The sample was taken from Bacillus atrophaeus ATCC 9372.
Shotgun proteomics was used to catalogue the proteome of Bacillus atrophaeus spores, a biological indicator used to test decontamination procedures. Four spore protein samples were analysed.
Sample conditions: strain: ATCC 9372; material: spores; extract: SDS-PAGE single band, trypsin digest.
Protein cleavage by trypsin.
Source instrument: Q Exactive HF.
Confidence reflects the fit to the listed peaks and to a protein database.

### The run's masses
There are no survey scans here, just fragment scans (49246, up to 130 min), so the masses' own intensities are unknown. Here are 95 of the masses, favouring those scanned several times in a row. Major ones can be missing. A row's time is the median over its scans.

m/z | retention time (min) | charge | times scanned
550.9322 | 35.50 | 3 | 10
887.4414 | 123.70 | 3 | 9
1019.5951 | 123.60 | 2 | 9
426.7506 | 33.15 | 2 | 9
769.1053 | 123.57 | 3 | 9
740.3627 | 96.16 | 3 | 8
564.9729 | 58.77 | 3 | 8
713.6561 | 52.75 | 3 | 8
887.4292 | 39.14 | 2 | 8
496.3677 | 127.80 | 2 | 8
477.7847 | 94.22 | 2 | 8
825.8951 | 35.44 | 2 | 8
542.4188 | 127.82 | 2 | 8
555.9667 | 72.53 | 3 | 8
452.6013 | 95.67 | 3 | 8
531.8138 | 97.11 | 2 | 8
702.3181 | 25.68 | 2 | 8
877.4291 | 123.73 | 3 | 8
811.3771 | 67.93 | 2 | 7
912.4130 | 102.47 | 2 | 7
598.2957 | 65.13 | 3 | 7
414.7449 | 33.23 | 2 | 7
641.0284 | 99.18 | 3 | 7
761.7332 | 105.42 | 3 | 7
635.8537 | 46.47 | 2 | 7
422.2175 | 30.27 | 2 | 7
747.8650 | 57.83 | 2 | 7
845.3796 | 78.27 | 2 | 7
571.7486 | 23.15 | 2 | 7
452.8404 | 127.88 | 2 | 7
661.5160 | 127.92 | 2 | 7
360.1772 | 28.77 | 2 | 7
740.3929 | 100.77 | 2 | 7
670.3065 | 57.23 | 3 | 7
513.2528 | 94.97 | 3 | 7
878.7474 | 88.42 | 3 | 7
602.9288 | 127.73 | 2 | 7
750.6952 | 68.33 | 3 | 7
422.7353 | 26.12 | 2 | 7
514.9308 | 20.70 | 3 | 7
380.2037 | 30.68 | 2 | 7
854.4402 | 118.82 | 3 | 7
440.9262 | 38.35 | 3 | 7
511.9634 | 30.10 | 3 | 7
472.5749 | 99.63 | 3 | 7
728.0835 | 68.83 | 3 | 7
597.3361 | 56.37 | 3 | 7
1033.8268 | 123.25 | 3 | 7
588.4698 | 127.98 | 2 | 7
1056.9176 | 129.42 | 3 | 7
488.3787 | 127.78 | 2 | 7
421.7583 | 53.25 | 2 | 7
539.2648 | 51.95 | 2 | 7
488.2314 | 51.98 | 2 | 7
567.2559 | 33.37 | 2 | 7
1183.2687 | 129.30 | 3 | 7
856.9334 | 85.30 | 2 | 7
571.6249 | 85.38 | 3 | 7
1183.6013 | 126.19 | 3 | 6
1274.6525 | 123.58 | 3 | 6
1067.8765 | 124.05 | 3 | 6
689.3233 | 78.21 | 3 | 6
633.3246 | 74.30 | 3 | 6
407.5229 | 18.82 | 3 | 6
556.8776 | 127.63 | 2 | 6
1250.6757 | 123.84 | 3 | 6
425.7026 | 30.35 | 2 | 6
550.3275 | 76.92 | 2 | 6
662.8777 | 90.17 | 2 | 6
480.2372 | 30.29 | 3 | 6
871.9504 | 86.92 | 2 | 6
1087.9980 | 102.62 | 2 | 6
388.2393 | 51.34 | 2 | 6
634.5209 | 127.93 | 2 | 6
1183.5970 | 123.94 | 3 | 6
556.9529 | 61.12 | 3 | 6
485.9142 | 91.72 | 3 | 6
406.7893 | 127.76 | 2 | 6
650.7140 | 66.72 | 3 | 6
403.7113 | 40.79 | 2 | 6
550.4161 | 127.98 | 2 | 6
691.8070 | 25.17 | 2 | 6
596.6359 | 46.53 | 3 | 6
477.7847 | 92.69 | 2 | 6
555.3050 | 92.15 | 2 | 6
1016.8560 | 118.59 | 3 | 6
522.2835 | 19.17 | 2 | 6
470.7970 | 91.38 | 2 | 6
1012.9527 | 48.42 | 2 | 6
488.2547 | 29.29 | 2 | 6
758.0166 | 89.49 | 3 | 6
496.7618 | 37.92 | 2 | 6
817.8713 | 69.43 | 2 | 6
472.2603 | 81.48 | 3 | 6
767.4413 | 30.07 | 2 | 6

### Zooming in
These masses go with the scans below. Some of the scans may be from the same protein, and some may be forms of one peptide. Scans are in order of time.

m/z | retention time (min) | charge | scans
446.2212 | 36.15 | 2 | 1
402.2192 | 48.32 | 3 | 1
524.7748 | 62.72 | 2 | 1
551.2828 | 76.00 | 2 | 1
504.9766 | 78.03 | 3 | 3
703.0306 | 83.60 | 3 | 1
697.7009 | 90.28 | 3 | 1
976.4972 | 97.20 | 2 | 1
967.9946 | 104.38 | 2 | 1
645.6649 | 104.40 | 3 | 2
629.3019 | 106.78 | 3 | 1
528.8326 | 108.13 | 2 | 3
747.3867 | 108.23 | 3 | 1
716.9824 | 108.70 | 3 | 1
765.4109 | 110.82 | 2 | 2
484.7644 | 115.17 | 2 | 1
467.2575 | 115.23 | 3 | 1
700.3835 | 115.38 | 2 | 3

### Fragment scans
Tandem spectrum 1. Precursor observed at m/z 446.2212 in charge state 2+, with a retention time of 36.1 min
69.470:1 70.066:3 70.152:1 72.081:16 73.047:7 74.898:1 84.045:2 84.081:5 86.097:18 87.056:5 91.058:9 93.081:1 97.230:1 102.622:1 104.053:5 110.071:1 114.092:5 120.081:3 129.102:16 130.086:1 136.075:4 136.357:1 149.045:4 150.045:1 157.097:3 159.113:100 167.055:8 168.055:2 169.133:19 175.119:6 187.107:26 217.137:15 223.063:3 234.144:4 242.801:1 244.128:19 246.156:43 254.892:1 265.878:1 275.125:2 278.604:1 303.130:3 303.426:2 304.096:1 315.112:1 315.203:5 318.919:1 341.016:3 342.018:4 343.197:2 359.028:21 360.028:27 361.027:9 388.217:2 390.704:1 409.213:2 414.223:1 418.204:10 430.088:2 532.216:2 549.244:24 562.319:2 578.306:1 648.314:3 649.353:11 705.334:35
Peak labels:
ion	m/z
imm V	72.08
imm M	104.05
VG-CO internal	129.10
VG internal	157.10
a2	159.11
y1	175.12
b2	187.11
b3	244.13
y2	246.16
y5^2	275.13
MGD internal	304.10
a4	315.20
b4	343.20
y4	418.20
y5-NH3	532.22
y5	549.24
y6	648.31
y7	705.33
Assignment: SVGVMGDAR
Estimated confidence: near certain, 99%
Other contenders: none

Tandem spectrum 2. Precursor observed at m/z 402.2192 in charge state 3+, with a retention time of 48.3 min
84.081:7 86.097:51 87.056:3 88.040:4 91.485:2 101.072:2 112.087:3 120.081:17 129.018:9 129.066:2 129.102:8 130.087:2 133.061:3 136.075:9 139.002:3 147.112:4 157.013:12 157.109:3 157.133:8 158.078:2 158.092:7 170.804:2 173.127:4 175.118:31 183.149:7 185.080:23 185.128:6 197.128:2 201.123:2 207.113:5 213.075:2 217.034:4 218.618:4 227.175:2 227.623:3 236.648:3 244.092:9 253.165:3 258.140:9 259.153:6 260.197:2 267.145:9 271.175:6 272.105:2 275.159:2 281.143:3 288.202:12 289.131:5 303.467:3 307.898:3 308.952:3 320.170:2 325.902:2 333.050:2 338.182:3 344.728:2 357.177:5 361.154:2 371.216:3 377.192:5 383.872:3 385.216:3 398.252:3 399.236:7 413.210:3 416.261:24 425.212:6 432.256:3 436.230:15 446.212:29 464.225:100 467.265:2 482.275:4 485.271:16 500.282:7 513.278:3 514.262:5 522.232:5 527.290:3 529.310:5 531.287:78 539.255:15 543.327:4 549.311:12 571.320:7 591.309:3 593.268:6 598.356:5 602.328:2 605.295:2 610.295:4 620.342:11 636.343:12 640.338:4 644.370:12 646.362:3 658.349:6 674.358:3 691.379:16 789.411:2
Peak labels:
ion	m/z
imm L/I	86.10
imm D	88.04
imm Q	101.07
imm R-NH3	112.09
imm Y	136.08
y1-H2O	157.11
y1-NH3	158.09
y1	175.12
DQ internal	244.09
y2-NH3	271.18
b5^2	281.14
y2	288.20
b2	320.17
IDQ internal	357.18
y6^2	371.22
b3	377.19
y3-H2O	398.25
y3-NH3	399.24
y3	416.26
a4	436.23
b4-H2O	446.21
b4	464.23
y4-H2O	513.28
y4-NH3	514.26
y4	531.29
y5	644.37
a6	646.36
b6	674.36
Assignment: RYGSPIDQIR
Estimated confidence: near certain, 99%
Other contenders: none

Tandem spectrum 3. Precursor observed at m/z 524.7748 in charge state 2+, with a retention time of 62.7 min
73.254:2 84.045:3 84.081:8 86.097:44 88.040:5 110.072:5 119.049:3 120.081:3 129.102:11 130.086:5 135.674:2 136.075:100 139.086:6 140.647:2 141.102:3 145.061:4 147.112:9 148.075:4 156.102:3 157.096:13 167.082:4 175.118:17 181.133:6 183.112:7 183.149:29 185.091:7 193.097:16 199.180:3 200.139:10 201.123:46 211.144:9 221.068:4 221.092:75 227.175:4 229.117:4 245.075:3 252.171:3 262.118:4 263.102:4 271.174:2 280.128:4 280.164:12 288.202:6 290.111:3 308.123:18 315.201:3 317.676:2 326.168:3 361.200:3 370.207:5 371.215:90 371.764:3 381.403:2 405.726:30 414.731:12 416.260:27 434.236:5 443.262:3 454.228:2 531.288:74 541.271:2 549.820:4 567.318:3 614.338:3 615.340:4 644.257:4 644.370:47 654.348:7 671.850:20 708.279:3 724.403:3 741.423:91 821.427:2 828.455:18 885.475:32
Against scan 2, this peptide measures about 156.10 Da lighter. Recurring here: scan 2's y1, y2, y3, y4, y5 and y6^2. Shifted by that mass: scan 2's b3 to 221.09 (b2 here), b4 to 308.12 (b3 here).
Peak labels:
ion	m/z
imm Q-NH3	84.05
imm L/I	86.10
imm D	88.04
imm Y	136.08
GS internal	145.06
SP-CO internal	157.10
SP-H2O internal	167.08
y1	175.12
PI-CO internal	183.15
SP internal	185.09
a2	193.10
ID-CO internal	201.12
PI internal	211.14
b2	221.09
ID internal	229.12
y2-NH3	271.17
a3	280.13
y2	288.20
b3-H2O	290.11
b3	308.12
PID internal	326.17
y6^2	371.22
y7-H2O^2	405.73
y7^2	414.73
y3	416.26
y8-H2O^2	434.24
PIDQ internal	454.23
y4	531.29
y5	644.37
y6-NH3	724.40
y6	741.42
y7	828.46
y8	885.48
Assignment: YGSPIDQIR
Estimated confidence: near certain, 99%
Other contenders: none

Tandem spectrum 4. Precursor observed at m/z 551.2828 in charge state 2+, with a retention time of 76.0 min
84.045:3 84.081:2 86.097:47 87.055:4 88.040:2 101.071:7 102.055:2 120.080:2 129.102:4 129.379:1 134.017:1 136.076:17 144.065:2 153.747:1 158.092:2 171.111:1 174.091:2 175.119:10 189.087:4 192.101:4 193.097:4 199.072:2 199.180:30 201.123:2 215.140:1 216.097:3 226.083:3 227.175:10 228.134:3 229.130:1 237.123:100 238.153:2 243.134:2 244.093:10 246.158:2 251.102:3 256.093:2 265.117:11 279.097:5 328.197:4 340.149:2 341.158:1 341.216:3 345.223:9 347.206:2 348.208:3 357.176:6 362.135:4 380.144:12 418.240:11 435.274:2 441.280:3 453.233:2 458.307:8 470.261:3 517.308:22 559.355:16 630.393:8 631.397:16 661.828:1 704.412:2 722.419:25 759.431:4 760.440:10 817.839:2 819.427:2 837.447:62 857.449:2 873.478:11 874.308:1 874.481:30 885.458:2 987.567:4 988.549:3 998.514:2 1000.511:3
Peak labels:
ion	m/z
imm L/I	86.10
imm D	88.04
imm Y	136.08
y1-NH3	158.09
IG internal	171.11
y1	175.12
TI internal	215.14
a2	237.12
YD-CO internal	251.10
b2	265.12
YD internal	279.10
y3-NH3	328.20
y3	345.22
b3-H2O	362.14
b3	380.14
y4-NH3	441.28
y4	458.31
y5	559.36
y6-H2O	704.41
y6	722.42
y7-H2O	819.43
y7	837.45
y8	1000.51
Assignment: TYDYTIGIR
Estimated confidence: near certain, 99%
Other contenders: none
Probably mixed in: LLNEIVATAR (2+), giving b2 227.18, b3 341.22, y4 418.24, b4 470.26, y5 517.31, y6 630.39, y7 759.43, y8 873.48

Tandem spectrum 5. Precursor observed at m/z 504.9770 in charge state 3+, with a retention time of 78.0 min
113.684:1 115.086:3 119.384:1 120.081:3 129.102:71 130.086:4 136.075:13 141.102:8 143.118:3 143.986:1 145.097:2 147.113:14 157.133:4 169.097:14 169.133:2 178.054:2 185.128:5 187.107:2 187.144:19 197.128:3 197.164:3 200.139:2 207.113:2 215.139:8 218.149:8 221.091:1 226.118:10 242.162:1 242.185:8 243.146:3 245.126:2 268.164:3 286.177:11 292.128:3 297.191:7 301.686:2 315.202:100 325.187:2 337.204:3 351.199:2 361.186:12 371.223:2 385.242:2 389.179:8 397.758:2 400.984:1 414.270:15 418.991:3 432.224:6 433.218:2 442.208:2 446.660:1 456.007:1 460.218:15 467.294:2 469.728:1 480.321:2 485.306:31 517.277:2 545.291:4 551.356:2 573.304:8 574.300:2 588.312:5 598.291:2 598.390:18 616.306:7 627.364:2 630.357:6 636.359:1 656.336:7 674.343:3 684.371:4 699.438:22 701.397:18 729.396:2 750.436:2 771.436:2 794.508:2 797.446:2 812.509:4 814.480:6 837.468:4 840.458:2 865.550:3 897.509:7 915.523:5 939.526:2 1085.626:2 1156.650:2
Peak labels:
ion	m/z
y1-H2O	129.10
y1-NH3	130.09
imm Y	136.08
PA-CO internal	141.10
y1	147.11
AL-CO internal	157.13
PA internal	169.10
AL internal	185.13
LT-CO internal	187.14
b4-NH3^2	197.13
y2-H2O	200.14
LT internal	215.14
y2	218.15
GY internal	221.09
PAG internal	226.12
b2	242.19
AVP internal	268.16
ALT internal	286.18
AGY internal	292.13
y3-H2O	297.19
y3	315.20
b7^2	351.20
TIAV internal	385.24
PAGY internal	389.18
y8-H2O^2	397.76
y4	414.27
PAGYA internal	460.22
b5	467.29
y5	485.31
PAGYAL internal	573.30
y6	598.39
y13-H2O^2	627.36
b6	630.36
b7-NH3	684.37
y7	699.44
b7	701.40
y8-H2O	794.51
b8-NH3	797.45
b8	814.48
y9-H2O	865.55
b9-H2O	897.51
b9	915.52
y11-H2O	1085.63
Assignment: LKPAGYALTIAVPAK
Estimated confidence: near certain, 99%
Other contenders: none

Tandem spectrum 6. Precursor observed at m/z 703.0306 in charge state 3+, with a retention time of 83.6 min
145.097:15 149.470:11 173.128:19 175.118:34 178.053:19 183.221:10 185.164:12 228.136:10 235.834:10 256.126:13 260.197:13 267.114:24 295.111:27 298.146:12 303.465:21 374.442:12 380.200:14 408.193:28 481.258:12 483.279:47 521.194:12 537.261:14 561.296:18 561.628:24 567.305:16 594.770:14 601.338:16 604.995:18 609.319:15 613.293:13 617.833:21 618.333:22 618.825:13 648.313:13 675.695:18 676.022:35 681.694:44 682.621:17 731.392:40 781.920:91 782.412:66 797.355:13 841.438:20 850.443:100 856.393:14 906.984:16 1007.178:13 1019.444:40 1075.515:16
Peak labels:
ion	m/z
y1	175.12
VQ internal	228.14
a2	267.11
b2	295.11
a3	380.20
b3	408.19
b4-CH4SO	481.26
y8^2	483.28
y5-NH3	601.34
y16^3	605.00
y11-NH3^2	609.32
y11^2	617.83
y11^2 iso1	618.33
precursor-CH4SO^3	681.69
y13^2	731.39
y14^2	781.92
y15-H2O^2	841.44
y15^2	850.44
b7-NH3	856.39
y16^2	906.98
Assignment: M(ox)FIHTVQPGDSLFSISRR
Estimated confidence: very likely, 90%
Other contenders: none

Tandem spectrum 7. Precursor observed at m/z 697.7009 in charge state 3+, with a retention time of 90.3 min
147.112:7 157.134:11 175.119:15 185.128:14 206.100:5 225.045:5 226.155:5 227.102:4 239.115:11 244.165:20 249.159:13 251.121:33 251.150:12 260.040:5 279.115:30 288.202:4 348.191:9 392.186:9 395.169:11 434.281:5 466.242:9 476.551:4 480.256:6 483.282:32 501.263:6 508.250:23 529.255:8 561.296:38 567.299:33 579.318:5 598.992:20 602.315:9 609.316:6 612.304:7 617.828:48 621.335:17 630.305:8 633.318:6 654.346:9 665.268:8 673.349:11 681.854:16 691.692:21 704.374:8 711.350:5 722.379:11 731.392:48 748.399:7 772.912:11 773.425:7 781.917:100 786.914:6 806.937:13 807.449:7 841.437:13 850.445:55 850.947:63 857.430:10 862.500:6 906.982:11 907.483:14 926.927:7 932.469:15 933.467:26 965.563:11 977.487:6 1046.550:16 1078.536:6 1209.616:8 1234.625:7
Against scan 6, this peptide measures about 15.99 Da lighter. The peaks in common include scan 6's y1, y8^2, y11^2, y13^2, y14^2, y15^2 and y16^2. Shifted by that mass: scan 6's b2 to 279.12.
Peak labels:
ion	m/z
y1	175.12
HT internal	239.12
a2	251.12
IH internal	251.15
b2	279.12
SLF internal	348.19
HTVQ internal	466.24
y8^2	483.28
a4	501.26
b4	529.26
y15^3	567.30
a5	602.32
y11-NH3^2	609.32
y11^2	617.83
b5	630.31
y12-NH3^2	673.35
y12^2	681.85
precursor-H2O^3	691.69
y13-H2O^2	722.38
y13^2	731.39
y6-NH3	748.40
y14-H2O^2	772.91
y14^2	781.92
y15-H2O^2	841.44
y15^2	850.45
y15^2 iso1	850.95
b7	857.43
y16^2	906.98
y16^2 iso1	907.48
Assignment: MFIHTVQPGDSLFSISRR
Estimated confidence: very likely, 90%
Other contenders: none

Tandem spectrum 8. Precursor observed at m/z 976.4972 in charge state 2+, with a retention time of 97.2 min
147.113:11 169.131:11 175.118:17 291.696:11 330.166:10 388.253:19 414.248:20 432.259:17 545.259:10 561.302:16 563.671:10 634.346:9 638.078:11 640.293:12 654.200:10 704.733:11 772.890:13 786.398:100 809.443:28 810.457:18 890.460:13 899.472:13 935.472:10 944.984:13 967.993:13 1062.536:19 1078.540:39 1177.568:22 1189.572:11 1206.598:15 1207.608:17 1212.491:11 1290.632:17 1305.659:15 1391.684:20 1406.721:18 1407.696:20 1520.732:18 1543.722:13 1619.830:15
Peak labels:
ion	m/z
y1	175.12
b4	545.26
y7	809.44
y10	1078.54
y11-NH3	1189.57
y11	1206.60
y11 iso1	1207.61
y12	1305.66
y13	1406.72
Assignment: M(ox)FIHTVQPGDSLFSISR with an M+1 precursor
Estimated confidence: very likely, 90%
Other contenders: none
Probably mixed in: GFKVETLDYLPGDEAGIK (2+), giving y1 147.11, y4 388.25, b4 432.26, y9 899.47, y10 1062.54, y11 1177.57, y13 1391.68, y14 1520.73

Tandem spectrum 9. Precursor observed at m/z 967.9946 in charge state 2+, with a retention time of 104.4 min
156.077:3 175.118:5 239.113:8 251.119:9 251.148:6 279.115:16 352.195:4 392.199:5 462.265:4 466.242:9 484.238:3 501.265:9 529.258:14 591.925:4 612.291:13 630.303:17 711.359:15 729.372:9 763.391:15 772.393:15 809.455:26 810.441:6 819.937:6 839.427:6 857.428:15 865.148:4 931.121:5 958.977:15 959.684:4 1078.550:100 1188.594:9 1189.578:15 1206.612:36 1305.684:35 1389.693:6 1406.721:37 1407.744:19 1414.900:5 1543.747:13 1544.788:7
Compared with scan 7, this peptide measures about 156.11 Da lighter. Recurring here: scan 7's b2, b4, b5, b7 and y1. Moved by the same mass, divided by the ion's charge: that scan's y15^2 to 772.39 (y14^2 here).
Peak labels:
ion	m/z
y1	175.12
HT internal	239.11
a2	251.12
IH internal	251.15
b2	279.12
IHT internal	352.20
b3	392.20
y4	462.27
HTVQ internal	466.24
a4	501.27
b4	529.26
b5-H2O	612.29
b5	630.30
b6-H2O	711.36
b6	729.37
y14-H2O^2	763.39
y14^2	772.39
y7	809.46
y15-H2O^2	819.94
b7-H2O	839.43
b7	857.43
precursor-H2O^2	958.98
y10	1078.55
y11-H2O	1188.59
y11-NH3	1189.58
y11	1206.61
y12	1305.68
y13-NH3	1389.69
y13	1406.72
Assignment: MFIHTVQPGDSLFSISR
Estimated confidence: near certain, 99%
Other contenders: none

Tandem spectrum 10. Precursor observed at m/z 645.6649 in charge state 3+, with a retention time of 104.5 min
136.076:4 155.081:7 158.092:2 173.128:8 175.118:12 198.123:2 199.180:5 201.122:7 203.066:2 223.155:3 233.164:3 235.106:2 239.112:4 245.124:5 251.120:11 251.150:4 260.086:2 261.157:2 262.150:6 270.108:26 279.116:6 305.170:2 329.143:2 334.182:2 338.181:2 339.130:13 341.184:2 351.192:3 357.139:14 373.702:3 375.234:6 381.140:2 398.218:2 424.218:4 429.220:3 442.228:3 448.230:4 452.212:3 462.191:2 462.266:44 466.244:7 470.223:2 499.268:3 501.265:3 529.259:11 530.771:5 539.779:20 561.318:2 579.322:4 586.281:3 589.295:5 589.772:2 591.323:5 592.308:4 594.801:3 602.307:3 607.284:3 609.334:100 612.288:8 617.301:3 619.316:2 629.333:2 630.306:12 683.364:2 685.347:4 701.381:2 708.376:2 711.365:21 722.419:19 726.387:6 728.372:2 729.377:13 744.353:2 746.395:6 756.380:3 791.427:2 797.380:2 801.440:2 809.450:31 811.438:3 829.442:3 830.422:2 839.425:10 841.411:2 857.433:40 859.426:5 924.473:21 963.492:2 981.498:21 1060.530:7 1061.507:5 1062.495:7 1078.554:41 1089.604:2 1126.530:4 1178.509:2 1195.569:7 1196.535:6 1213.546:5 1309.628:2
Same neutral mass as scan 9, in a different charge state and at about the same time. Recurring here: scan 9's b4, b5, b6, b7, y1, y4, y7 and y10.
Peak labels:
ion	m/z
PG internal	155.08
y1-NH3	158.09
TV-CO internal	173.13
y1	175.12
TV internal	201.12
DS internal	203.07
IH-CO internal	223.16
FI-CO internal	233.16
FS internal	235.11
HT internal	239.11
y2-NH3	245.12
a2	251.12
IH internal	251.15
GDS internal	260.09
FI internal	261.16
y2	262.15
PGD internal	270.11
b2	279.12
y5^2	305.17
HTV internal	338.18
PGDS internal	357.14
y3	375.23
FIH internal	398.22
b7^2	429.22
y4	462.27
PGDSL internal	470.22
FIHT internal	499.27
a4	501.27
b4	529.26
y10-H2O^2	530.77
y10^2	539.78
y5-H2O	591.32
y5-NH3	592.31
y11-H2O^2	594.80
a5	602.31
b11^2	607.28
y5	609.33
b5	630.31
a6	701.38
b6-H2O	711.37
y6	722.42
b6	729.38
y7	809.45
a7	829.44
b7-H2O	839.43
b7	857.43
y8	924.47
y9-H2O	963.49
y9	981.50
y10	1078.55
b10	1126.53
b11-NH3	1196.54
b12-NH3	1309.63
Assignment: MFIHTVQPGDSLFSISR
Estimated confidence: near certain, 99%
Other contenders: none

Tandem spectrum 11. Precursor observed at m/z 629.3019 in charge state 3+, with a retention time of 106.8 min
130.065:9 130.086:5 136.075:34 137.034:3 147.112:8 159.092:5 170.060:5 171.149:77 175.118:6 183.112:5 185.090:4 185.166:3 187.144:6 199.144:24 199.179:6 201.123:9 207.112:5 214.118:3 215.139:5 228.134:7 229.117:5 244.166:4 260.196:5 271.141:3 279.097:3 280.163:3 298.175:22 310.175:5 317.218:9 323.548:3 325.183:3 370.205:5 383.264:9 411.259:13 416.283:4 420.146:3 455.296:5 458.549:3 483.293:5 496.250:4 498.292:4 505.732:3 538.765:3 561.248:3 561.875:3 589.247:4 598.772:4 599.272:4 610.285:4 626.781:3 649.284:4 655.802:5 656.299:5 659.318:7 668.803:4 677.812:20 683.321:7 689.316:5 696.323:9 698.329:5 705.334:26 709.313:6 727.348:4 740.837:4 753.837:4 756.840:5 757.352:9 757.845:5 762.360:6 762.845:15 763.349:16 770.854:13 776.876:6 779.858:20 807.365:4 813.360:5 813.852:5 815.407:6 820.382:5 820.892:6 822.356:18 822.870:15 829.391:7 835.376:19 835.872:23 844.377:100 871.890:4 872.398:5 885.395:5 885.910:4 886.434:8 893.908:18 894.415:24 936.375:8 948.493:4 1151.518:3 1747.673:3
Peak labels: nothing assigned
Assignment: no reliable match

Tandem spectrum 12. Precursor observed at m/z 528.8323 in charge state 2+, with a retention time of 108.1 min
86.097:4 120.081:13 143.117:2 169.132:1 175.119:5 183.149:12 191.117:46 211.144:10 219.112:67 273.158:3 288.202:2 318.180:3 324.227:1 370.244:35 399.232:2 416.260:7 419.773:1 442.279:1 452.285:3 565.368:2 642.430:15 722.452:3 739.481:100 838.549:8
Peak labels:
ion	m/z
imm L/I	86.10
imm F	120.08
y1	175.12
PL-CO internal	183.15
a2	191.12
PL internal	211.14
b2	219.11
y2	288.20
b3	318.18
PLI internal	324.23
y6^2	370.24
y3-NH3	399.23
y3	416.26
PLIQ internal	452.29
PLIQL internal	565.37
y5	642.43
y6-NH3	722.45
y6	739.48
y7	838.55
Assignment: AFVPLIQLR
Estimated confidence: near certain, 99%
Other contenders: none

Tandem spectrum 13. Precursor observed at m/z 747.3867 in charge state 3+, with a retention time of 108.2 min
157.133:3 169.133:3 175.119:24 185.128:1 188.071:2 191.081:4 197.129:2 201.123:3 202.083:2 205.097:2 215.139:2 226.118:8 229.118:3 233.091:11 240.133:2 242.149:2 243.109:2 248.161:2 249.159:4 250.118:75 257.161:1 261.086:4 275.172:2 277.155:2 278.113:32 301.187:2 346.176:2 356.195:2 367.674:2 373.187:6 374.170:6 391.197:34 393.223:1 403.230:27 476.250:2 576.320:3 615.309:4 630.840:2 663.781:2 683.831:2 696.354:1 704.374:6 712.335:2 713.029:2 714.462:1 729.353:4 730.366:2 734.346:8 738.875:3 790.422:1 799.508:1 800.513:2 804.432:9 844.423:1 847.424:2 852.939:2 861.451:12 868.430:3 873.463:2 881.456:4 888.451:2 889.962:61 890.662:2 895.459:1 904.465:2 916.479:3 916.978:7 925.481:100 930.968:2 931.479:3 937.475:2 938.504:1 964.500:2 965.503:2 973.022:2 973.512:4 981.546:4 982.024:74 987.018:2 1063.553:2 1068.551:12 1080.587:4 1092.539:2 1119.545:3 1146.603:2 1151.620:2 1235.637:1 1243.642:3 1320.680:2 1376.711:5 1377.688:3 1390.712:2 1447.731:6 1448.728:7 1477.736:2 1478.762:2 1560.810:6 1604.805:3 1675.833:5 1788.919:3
Peak labels:
ion	m/z
LA-CO internal	157.13
y1	175.12
LA internal	185.13
LS internal	201.12
DL internal	229.12
LAG internal	242.15
AGN internal	243.11
YL-CO internal	249.16
a2	250.12
b2-NH3	261.09
YL internal	277.16
b2	278.11
LAGN internal	356.20
b3-H2O	373.19
b3-NH3	374.17
b3	391.20
y3	403.23
y5	615.31
y10^2	630.84
y11^2	704.37
y6	729.35
y13^2	804.43
b15-H2O^2	852.94
y14^2	861.45
y7-NH3	868.43
y15-NH3^2	881.46
y15^2	889.96
y16-H2O^2	916.48
y16^2	925.48
y17-H2O^2	973.02
y17-NH3^2	973.51
y17^2	982.02
y18^2	1063.55
y9-NH3	1080.59
y10-NH3	1243.64
y11-NH3	1390.71
y12-NH3	1477.74
Assignment: NYLAGNLSFYVIRNPDLDR
Estimated confidence: near certain, 99%
Other contenders: none

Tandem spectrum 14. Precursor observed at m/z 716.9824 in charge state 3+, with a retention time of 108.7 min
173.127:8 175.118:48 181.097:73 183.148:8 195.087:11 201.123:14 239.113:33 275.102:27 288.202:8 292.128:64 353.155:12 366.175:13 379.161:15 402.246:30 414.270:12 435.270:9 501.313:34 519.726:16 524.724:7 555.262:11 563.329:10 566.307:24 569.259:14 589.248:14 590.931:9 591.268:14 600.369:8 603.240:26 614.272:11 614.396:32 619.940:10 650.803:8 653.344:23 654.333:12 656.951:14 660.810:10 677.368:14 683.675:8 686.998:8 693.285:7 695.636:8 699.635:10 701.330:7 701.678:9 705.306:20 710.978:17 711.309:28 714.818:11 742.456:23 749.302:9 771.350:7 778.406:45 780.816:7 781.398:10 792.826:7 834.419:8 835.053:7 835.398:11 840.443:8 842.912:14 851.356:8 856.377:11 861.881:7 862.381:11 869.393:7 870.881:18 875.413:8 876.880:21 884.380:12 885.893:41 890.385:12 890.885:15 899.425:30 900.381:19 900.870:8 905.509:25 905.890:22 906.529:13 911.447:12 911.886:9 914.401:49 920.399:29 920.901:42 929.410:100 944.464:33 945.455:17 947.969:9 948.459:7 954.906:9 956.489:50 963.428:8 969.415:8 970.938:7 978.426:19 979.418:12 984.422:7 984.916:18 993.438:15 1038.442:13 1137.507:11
Peak labels:
ion	m/z
y1	175.12
b2-NH3	275.10
b2	292.13
b3	379.16
y4	566.31
y14^3	590.93
y14^3 iso1	591.27
y15^3	619.94
y5	653.34
precursor-H2O^3	710.98
precursor-NH3^3	711.31
y12^2	780.82
y6	781.40
y14-H2O^2	876.88
y14^2	885.89
y15-H2O^2	920.40
y15-NH3^2	920.90
y15^2	929.41
y7	944.46
y16-NH3^2	984.92
y16^2	993.44
Assignment: YQSPIQYSAEYQSPFFR plus a calcium ion in place of two protons (+37.947 Da), site not determined
Estimated confidence: very likely, 90%
Other contenders: none

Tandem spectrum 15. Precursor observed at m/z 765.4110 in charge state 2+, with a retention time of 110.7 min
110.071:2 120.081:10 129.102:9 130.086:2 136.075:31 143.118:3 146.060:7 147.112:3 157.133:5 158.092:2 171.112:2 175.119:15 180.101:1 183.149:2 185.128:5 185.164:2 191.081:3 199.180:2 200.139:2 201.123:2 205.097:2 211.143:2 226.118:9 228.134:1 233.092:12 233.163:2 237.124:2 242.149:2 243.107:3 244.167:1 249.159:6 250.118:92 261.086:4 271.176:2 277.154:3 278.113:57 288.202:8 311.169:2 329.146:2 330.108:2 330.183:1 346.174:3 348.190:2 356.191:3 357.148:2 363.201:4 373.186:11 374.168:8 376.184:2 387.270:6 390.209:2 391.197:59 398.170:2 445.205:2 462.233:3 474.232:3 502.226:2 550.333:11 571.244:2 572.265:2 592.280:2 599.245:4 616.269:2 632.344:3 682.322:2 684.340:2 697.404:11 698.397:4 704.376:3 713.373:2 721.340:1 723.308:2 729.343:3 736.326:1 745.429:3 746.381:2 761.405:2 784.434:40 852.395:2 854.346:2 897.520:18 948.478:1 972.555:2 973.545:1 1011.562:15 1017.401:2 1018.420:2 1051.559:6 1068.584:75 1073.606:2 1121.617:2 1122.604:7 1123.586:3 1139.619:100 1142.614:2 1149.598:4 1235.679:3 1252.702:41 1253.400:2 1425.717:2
Against scan 13, the neutral mass is about 710.33 Da lighter. The peaks in common include scan 13's b2, b3 and y1.
Peak labels:
ion	m/z
imm F	120.08
imm Y	136.08
LA-CO internal	157.13
y1-NH3	158.09
y1	175.12
LA internal	185.13
NL-CO internal	200.14
LS internal	201.12
NL internal	228.13
LAG internal	242.15
AGN internal	243.11
YL-CO internal	249.16
a2	250.12
b2-NH3	261.09
y2-NH3	271.18
YL internal	277.15
b2	278.11
y2	288.20
YLA internal	348.19
LAGN internal	356.19
a3	363.20
b3-H2O	373.19
b3-NH3	374.17
y3	387.27
b3	391.20
SFY internal	398.17
b4-NH3	445.21
b4	462.23
b5-NH3	502.23
y4	550.33
b6-NH3	616.27
y5	697.40
b7	746.38
y6	784.43
y7	897.52
y8	1011.56
y9-NH3	1051.56
y9	1068.58
y10-H2O	1121.62
y10	1139.62
y11-NH3	1235.68
y11	1252.70
Assignment: NYLAGNLSFYVIR
Estimated confidence: near certain, 99%
Other contenders: none

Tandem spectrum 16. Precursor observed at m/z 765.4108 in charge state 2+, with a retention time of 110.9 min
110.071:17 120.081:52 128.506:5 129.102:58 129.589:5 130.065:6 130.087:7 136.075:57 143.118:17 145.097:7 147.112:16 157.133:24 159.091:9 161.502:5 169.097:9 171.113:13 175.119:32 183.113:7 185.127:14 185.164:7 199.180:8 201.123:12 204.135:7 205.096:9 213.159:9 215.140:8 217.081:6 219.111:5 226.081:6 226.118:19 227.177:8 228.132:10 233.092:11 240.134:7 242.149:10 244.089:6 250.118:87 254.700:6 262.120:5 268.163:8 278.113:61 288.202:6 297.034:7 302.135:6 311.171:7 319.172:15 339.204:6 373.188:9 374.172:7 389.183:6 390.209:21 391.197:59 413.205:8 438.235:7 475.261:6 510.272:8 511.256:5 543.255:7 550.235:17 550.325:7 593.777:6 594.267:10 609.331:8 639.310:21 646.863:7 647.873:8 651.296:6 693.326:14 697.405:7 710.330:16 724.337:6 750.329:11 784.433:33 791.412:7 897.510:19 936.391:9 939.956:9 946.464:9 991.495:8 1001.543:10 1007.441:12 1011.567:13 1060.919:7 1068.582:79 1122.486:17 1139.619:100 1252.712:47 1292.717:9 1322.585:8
Same precursor as scan 15 and at about the same time. Shared peaks include that scan's y2, y5, y6, y7, y8, y9, y10 and y11.
Peak labels:
ion	m/z
imm F	120.08
imm Y	136.08
LA-CO internal	157.13
y1	175.12
LS-H2O internal	183.11
LA internal	185.13
VI-CO internal	185.16
LS internal	201.12
VI internal	213.16
NL internal	228.13
LAG internal	242.15
a2	250.12
b2	278.11
y2	288.20
b3-H2O	373.19
b3-NH3	374.17
b3	391.20
LSFY internal	511.26
y5	697.41
y6	784.43
y7	897.51
y8	1011.57
y9	1068.58
y10	1139.62
y11	1252.71
Assignment: NYLAGNLSFYVIR
Estimated confidence: near certain, 99%
Other contenders: none

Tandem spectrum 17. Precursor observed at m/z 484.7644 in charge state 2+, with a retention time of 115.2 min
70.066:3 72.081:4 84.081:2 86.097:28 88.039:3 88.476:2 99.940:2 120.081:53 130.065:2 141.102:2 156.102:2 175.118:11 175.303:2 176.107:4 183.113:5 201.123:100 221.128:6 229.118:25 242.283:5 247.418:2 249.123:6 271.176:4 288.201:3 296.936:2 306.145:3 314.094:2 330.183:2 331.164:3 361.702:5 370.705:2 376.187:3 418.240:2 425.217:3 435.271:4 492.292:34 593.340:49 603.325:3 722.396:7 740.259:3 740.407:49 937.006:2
Peak labels:
ion	m/z
imm L/I	86.10
a1	88.04
imm F	120.08
y1	175.12
a2	201.12
FT-CO internal	221.13
b2	229.12
FT internal	249.12
y2-NH3	271.18
y2	288.20
FTG internal	306.15
y6-H2O^2	361.70
y6^2	370.71
b3	376.19
y3-NH3	418.24
y3	435.27
y4	492.29
y5	593.34
y6-H2O	722.40
y6	740.41
Assignment: DLFTGFLR
Estimated confidence: near certain, 99%
Other contenders: none

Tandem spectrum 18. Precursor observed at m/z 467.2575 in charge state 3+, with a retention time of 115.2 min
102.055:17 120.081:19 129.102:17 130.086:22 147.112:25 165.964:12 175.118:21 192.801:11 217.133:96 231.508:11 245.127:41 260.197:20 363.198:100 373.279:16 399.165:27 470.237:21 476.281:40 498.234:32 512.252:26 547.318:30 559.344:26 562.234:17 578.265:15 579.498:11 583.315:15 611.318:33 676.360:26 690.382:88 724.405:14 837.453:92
Peak labels:
ion	m/z
imm E	102.06
y1	175.12
y3	363.20
PWD internal	399.17
y4	476.28
PWDV internal	498.23
b4	512.25
y5	547.32
b5	611.32
y6	676.36
b6	724.41
Assignment: IPWDVLEAISTR
Estimated confidence: near certain, 99%
Other contenders: none

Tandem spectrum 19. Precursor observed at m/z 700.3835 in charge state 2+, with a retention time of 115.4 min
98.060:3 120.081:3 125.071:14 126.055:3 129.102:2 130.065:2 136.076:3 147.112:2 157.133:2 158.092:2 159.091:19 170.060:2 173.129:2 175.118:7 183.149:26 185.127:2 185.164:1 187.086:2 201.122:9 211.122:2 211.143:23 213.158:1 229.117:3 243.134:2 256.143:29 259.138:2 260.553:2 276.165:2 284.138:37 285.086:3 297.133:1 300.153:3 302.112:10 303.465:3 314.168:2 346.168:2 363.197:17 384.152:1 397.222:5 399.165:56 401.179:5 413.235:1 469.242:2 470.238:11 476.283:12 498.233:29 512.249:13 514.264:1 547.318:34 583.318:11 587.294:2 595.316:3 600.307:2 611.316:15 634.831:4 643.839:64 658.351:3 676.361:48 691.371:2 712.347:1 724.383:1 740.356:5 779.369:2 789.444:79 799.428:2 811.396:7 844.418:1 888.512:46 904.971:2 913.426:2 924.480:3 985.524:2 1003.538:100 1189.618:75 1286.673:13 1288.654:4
The same neutral mass as scan 18, in a different charge state and at about the same time. The peaks in common include that scan's b4, b5, y1, y3, y4, y5 and y6.
Peak labels:
ion	m/z
AI-CO internal	157.13
y1-NH3	158.09
imm W	159.09
IS-CO internal	173.13
y1	175.12
a2	183.15
AI internal	185.13
VL-CO internal	185.16
IS internal	201.12
b2	211.14
VL internal	213.16
LE internal	243.13
PW-CO internal	256.14
y2-NH3	259.14
y2	276.17
PW internal	284.14
WD internal	302.11
LEA internal	314.17
y3-NH3	346.17
y3	363.20
b3	397.22
PWD internal	399.17
WDV internal	401.18
VLEA internal	413.24
y4	476.28
PWDV internal	498.23
b4	512.25
WDVL internal	514.26
y5	547.32
a5	583.32
y10^2	595.32
b5	611.32
y11-H2O^2	634.83
y11^2	643.84
y6-H2O	658.35
y6	676.36
precursor-H2O^2	691.37
PWDVLE internal	740.36
y7	789.44
y8	888.51
b8	924.48
y9-H2O	985.52
y9	1003.54
y10	1189.62
y11	1286.67
Assignment: IPWDVLEAISTR
Estimated confidence: near certain, 99%
Other contenders: none

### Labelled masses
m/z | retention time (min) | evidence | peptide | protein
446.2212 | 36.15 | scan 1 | SVGVMGDAR | guaA
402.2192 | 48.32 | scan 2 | RYGSPIDQIR | Spore cortex lytic enzyme (A0ABN3Z4V8)
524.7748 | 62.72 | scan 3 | YGSPIDQIR | Spore cortex lytic enzyme (A0ABN3Z4V8)
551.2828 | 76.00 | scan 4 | TYDYTIGIR | guaA
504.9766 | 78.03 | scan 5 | LKPAGYALTIAVPAK | Spore cortex lytic enzyme (A0ABN3Z4V8)
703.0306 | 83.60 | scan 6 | M(ox)FIHTVQPGDSLFSISRR | Spore cortex lytic enzyme (A0ABN3Z4V8)
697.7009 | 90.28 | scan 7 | MFIHTVQPGDSLFSISRR | Spore cortex lytic enzyme (A0ABN3Z4V8)
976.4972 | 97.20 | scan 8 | M(ox)FIHTVQPGDSLFSISR with an M+1 precursor | Spore cortex lytic enzyme (A0ABN3Z4V8)
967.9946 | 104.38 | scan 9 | MFIHTVQPGDSLFSISR | Spore cortex lytic enzyme (A0ABN3Z4V8)
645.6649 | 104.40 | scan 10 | MFIHTVQPGDSLFSISR | Spore cortex lytic enzyme (A0ABN3Z4V8)
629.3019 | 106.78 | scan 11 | not assigned | -
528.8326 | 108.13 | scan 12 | AFVPLIQLR | Spore cortex lytic enzyme (A0ABN3Z4V8)
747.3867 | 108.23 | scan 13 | NYLAGNLSFYVIRNPDLDR | Spore cortex lytic enzyme (A0ABN3Z4V8)
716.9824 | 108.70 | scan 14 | YQSPIQYSAEYQSPFFR, carrying a calcium ion in place of two protons (+37.947 Da) at an undetermined site | Spore cortex lytic enzyme (A0ABN3Z4V8)
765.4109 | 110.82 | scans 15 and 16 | NYLAGNLSFYVIR | Spore cortex lytic enzyme (A0ABN3Z4V8)
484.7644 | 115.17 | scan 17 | DLFTGFLR | Spore cortex lytic enzyme (A0ABN3Z4V8)
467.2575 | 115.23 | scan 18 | IPWDVLEAISTR | guaA
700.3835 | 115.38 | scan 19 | IPWDVLEAISTR | guaA

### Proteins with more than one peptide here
- Scans 1, 4, 18 and 19: 3 peptides of GMP synthase [glutamine-hydrolyzing] (guaA, A0ABN3Z535). These scans cover residues 444-461 and 476-487 of its 513 residues.
- Scans 2, 3, 5, 6, 7, 8, 9, 10, 12, 13, 14, 15, 16 and 17: 10 peptides of Spore cortex lytic enzyme (BATR1942_00375, A0ABN3Z4V8). These scans cover residues 1-27, 65-73, 98-116, 221-228, 234-248 and 346-362 of its 421 residues.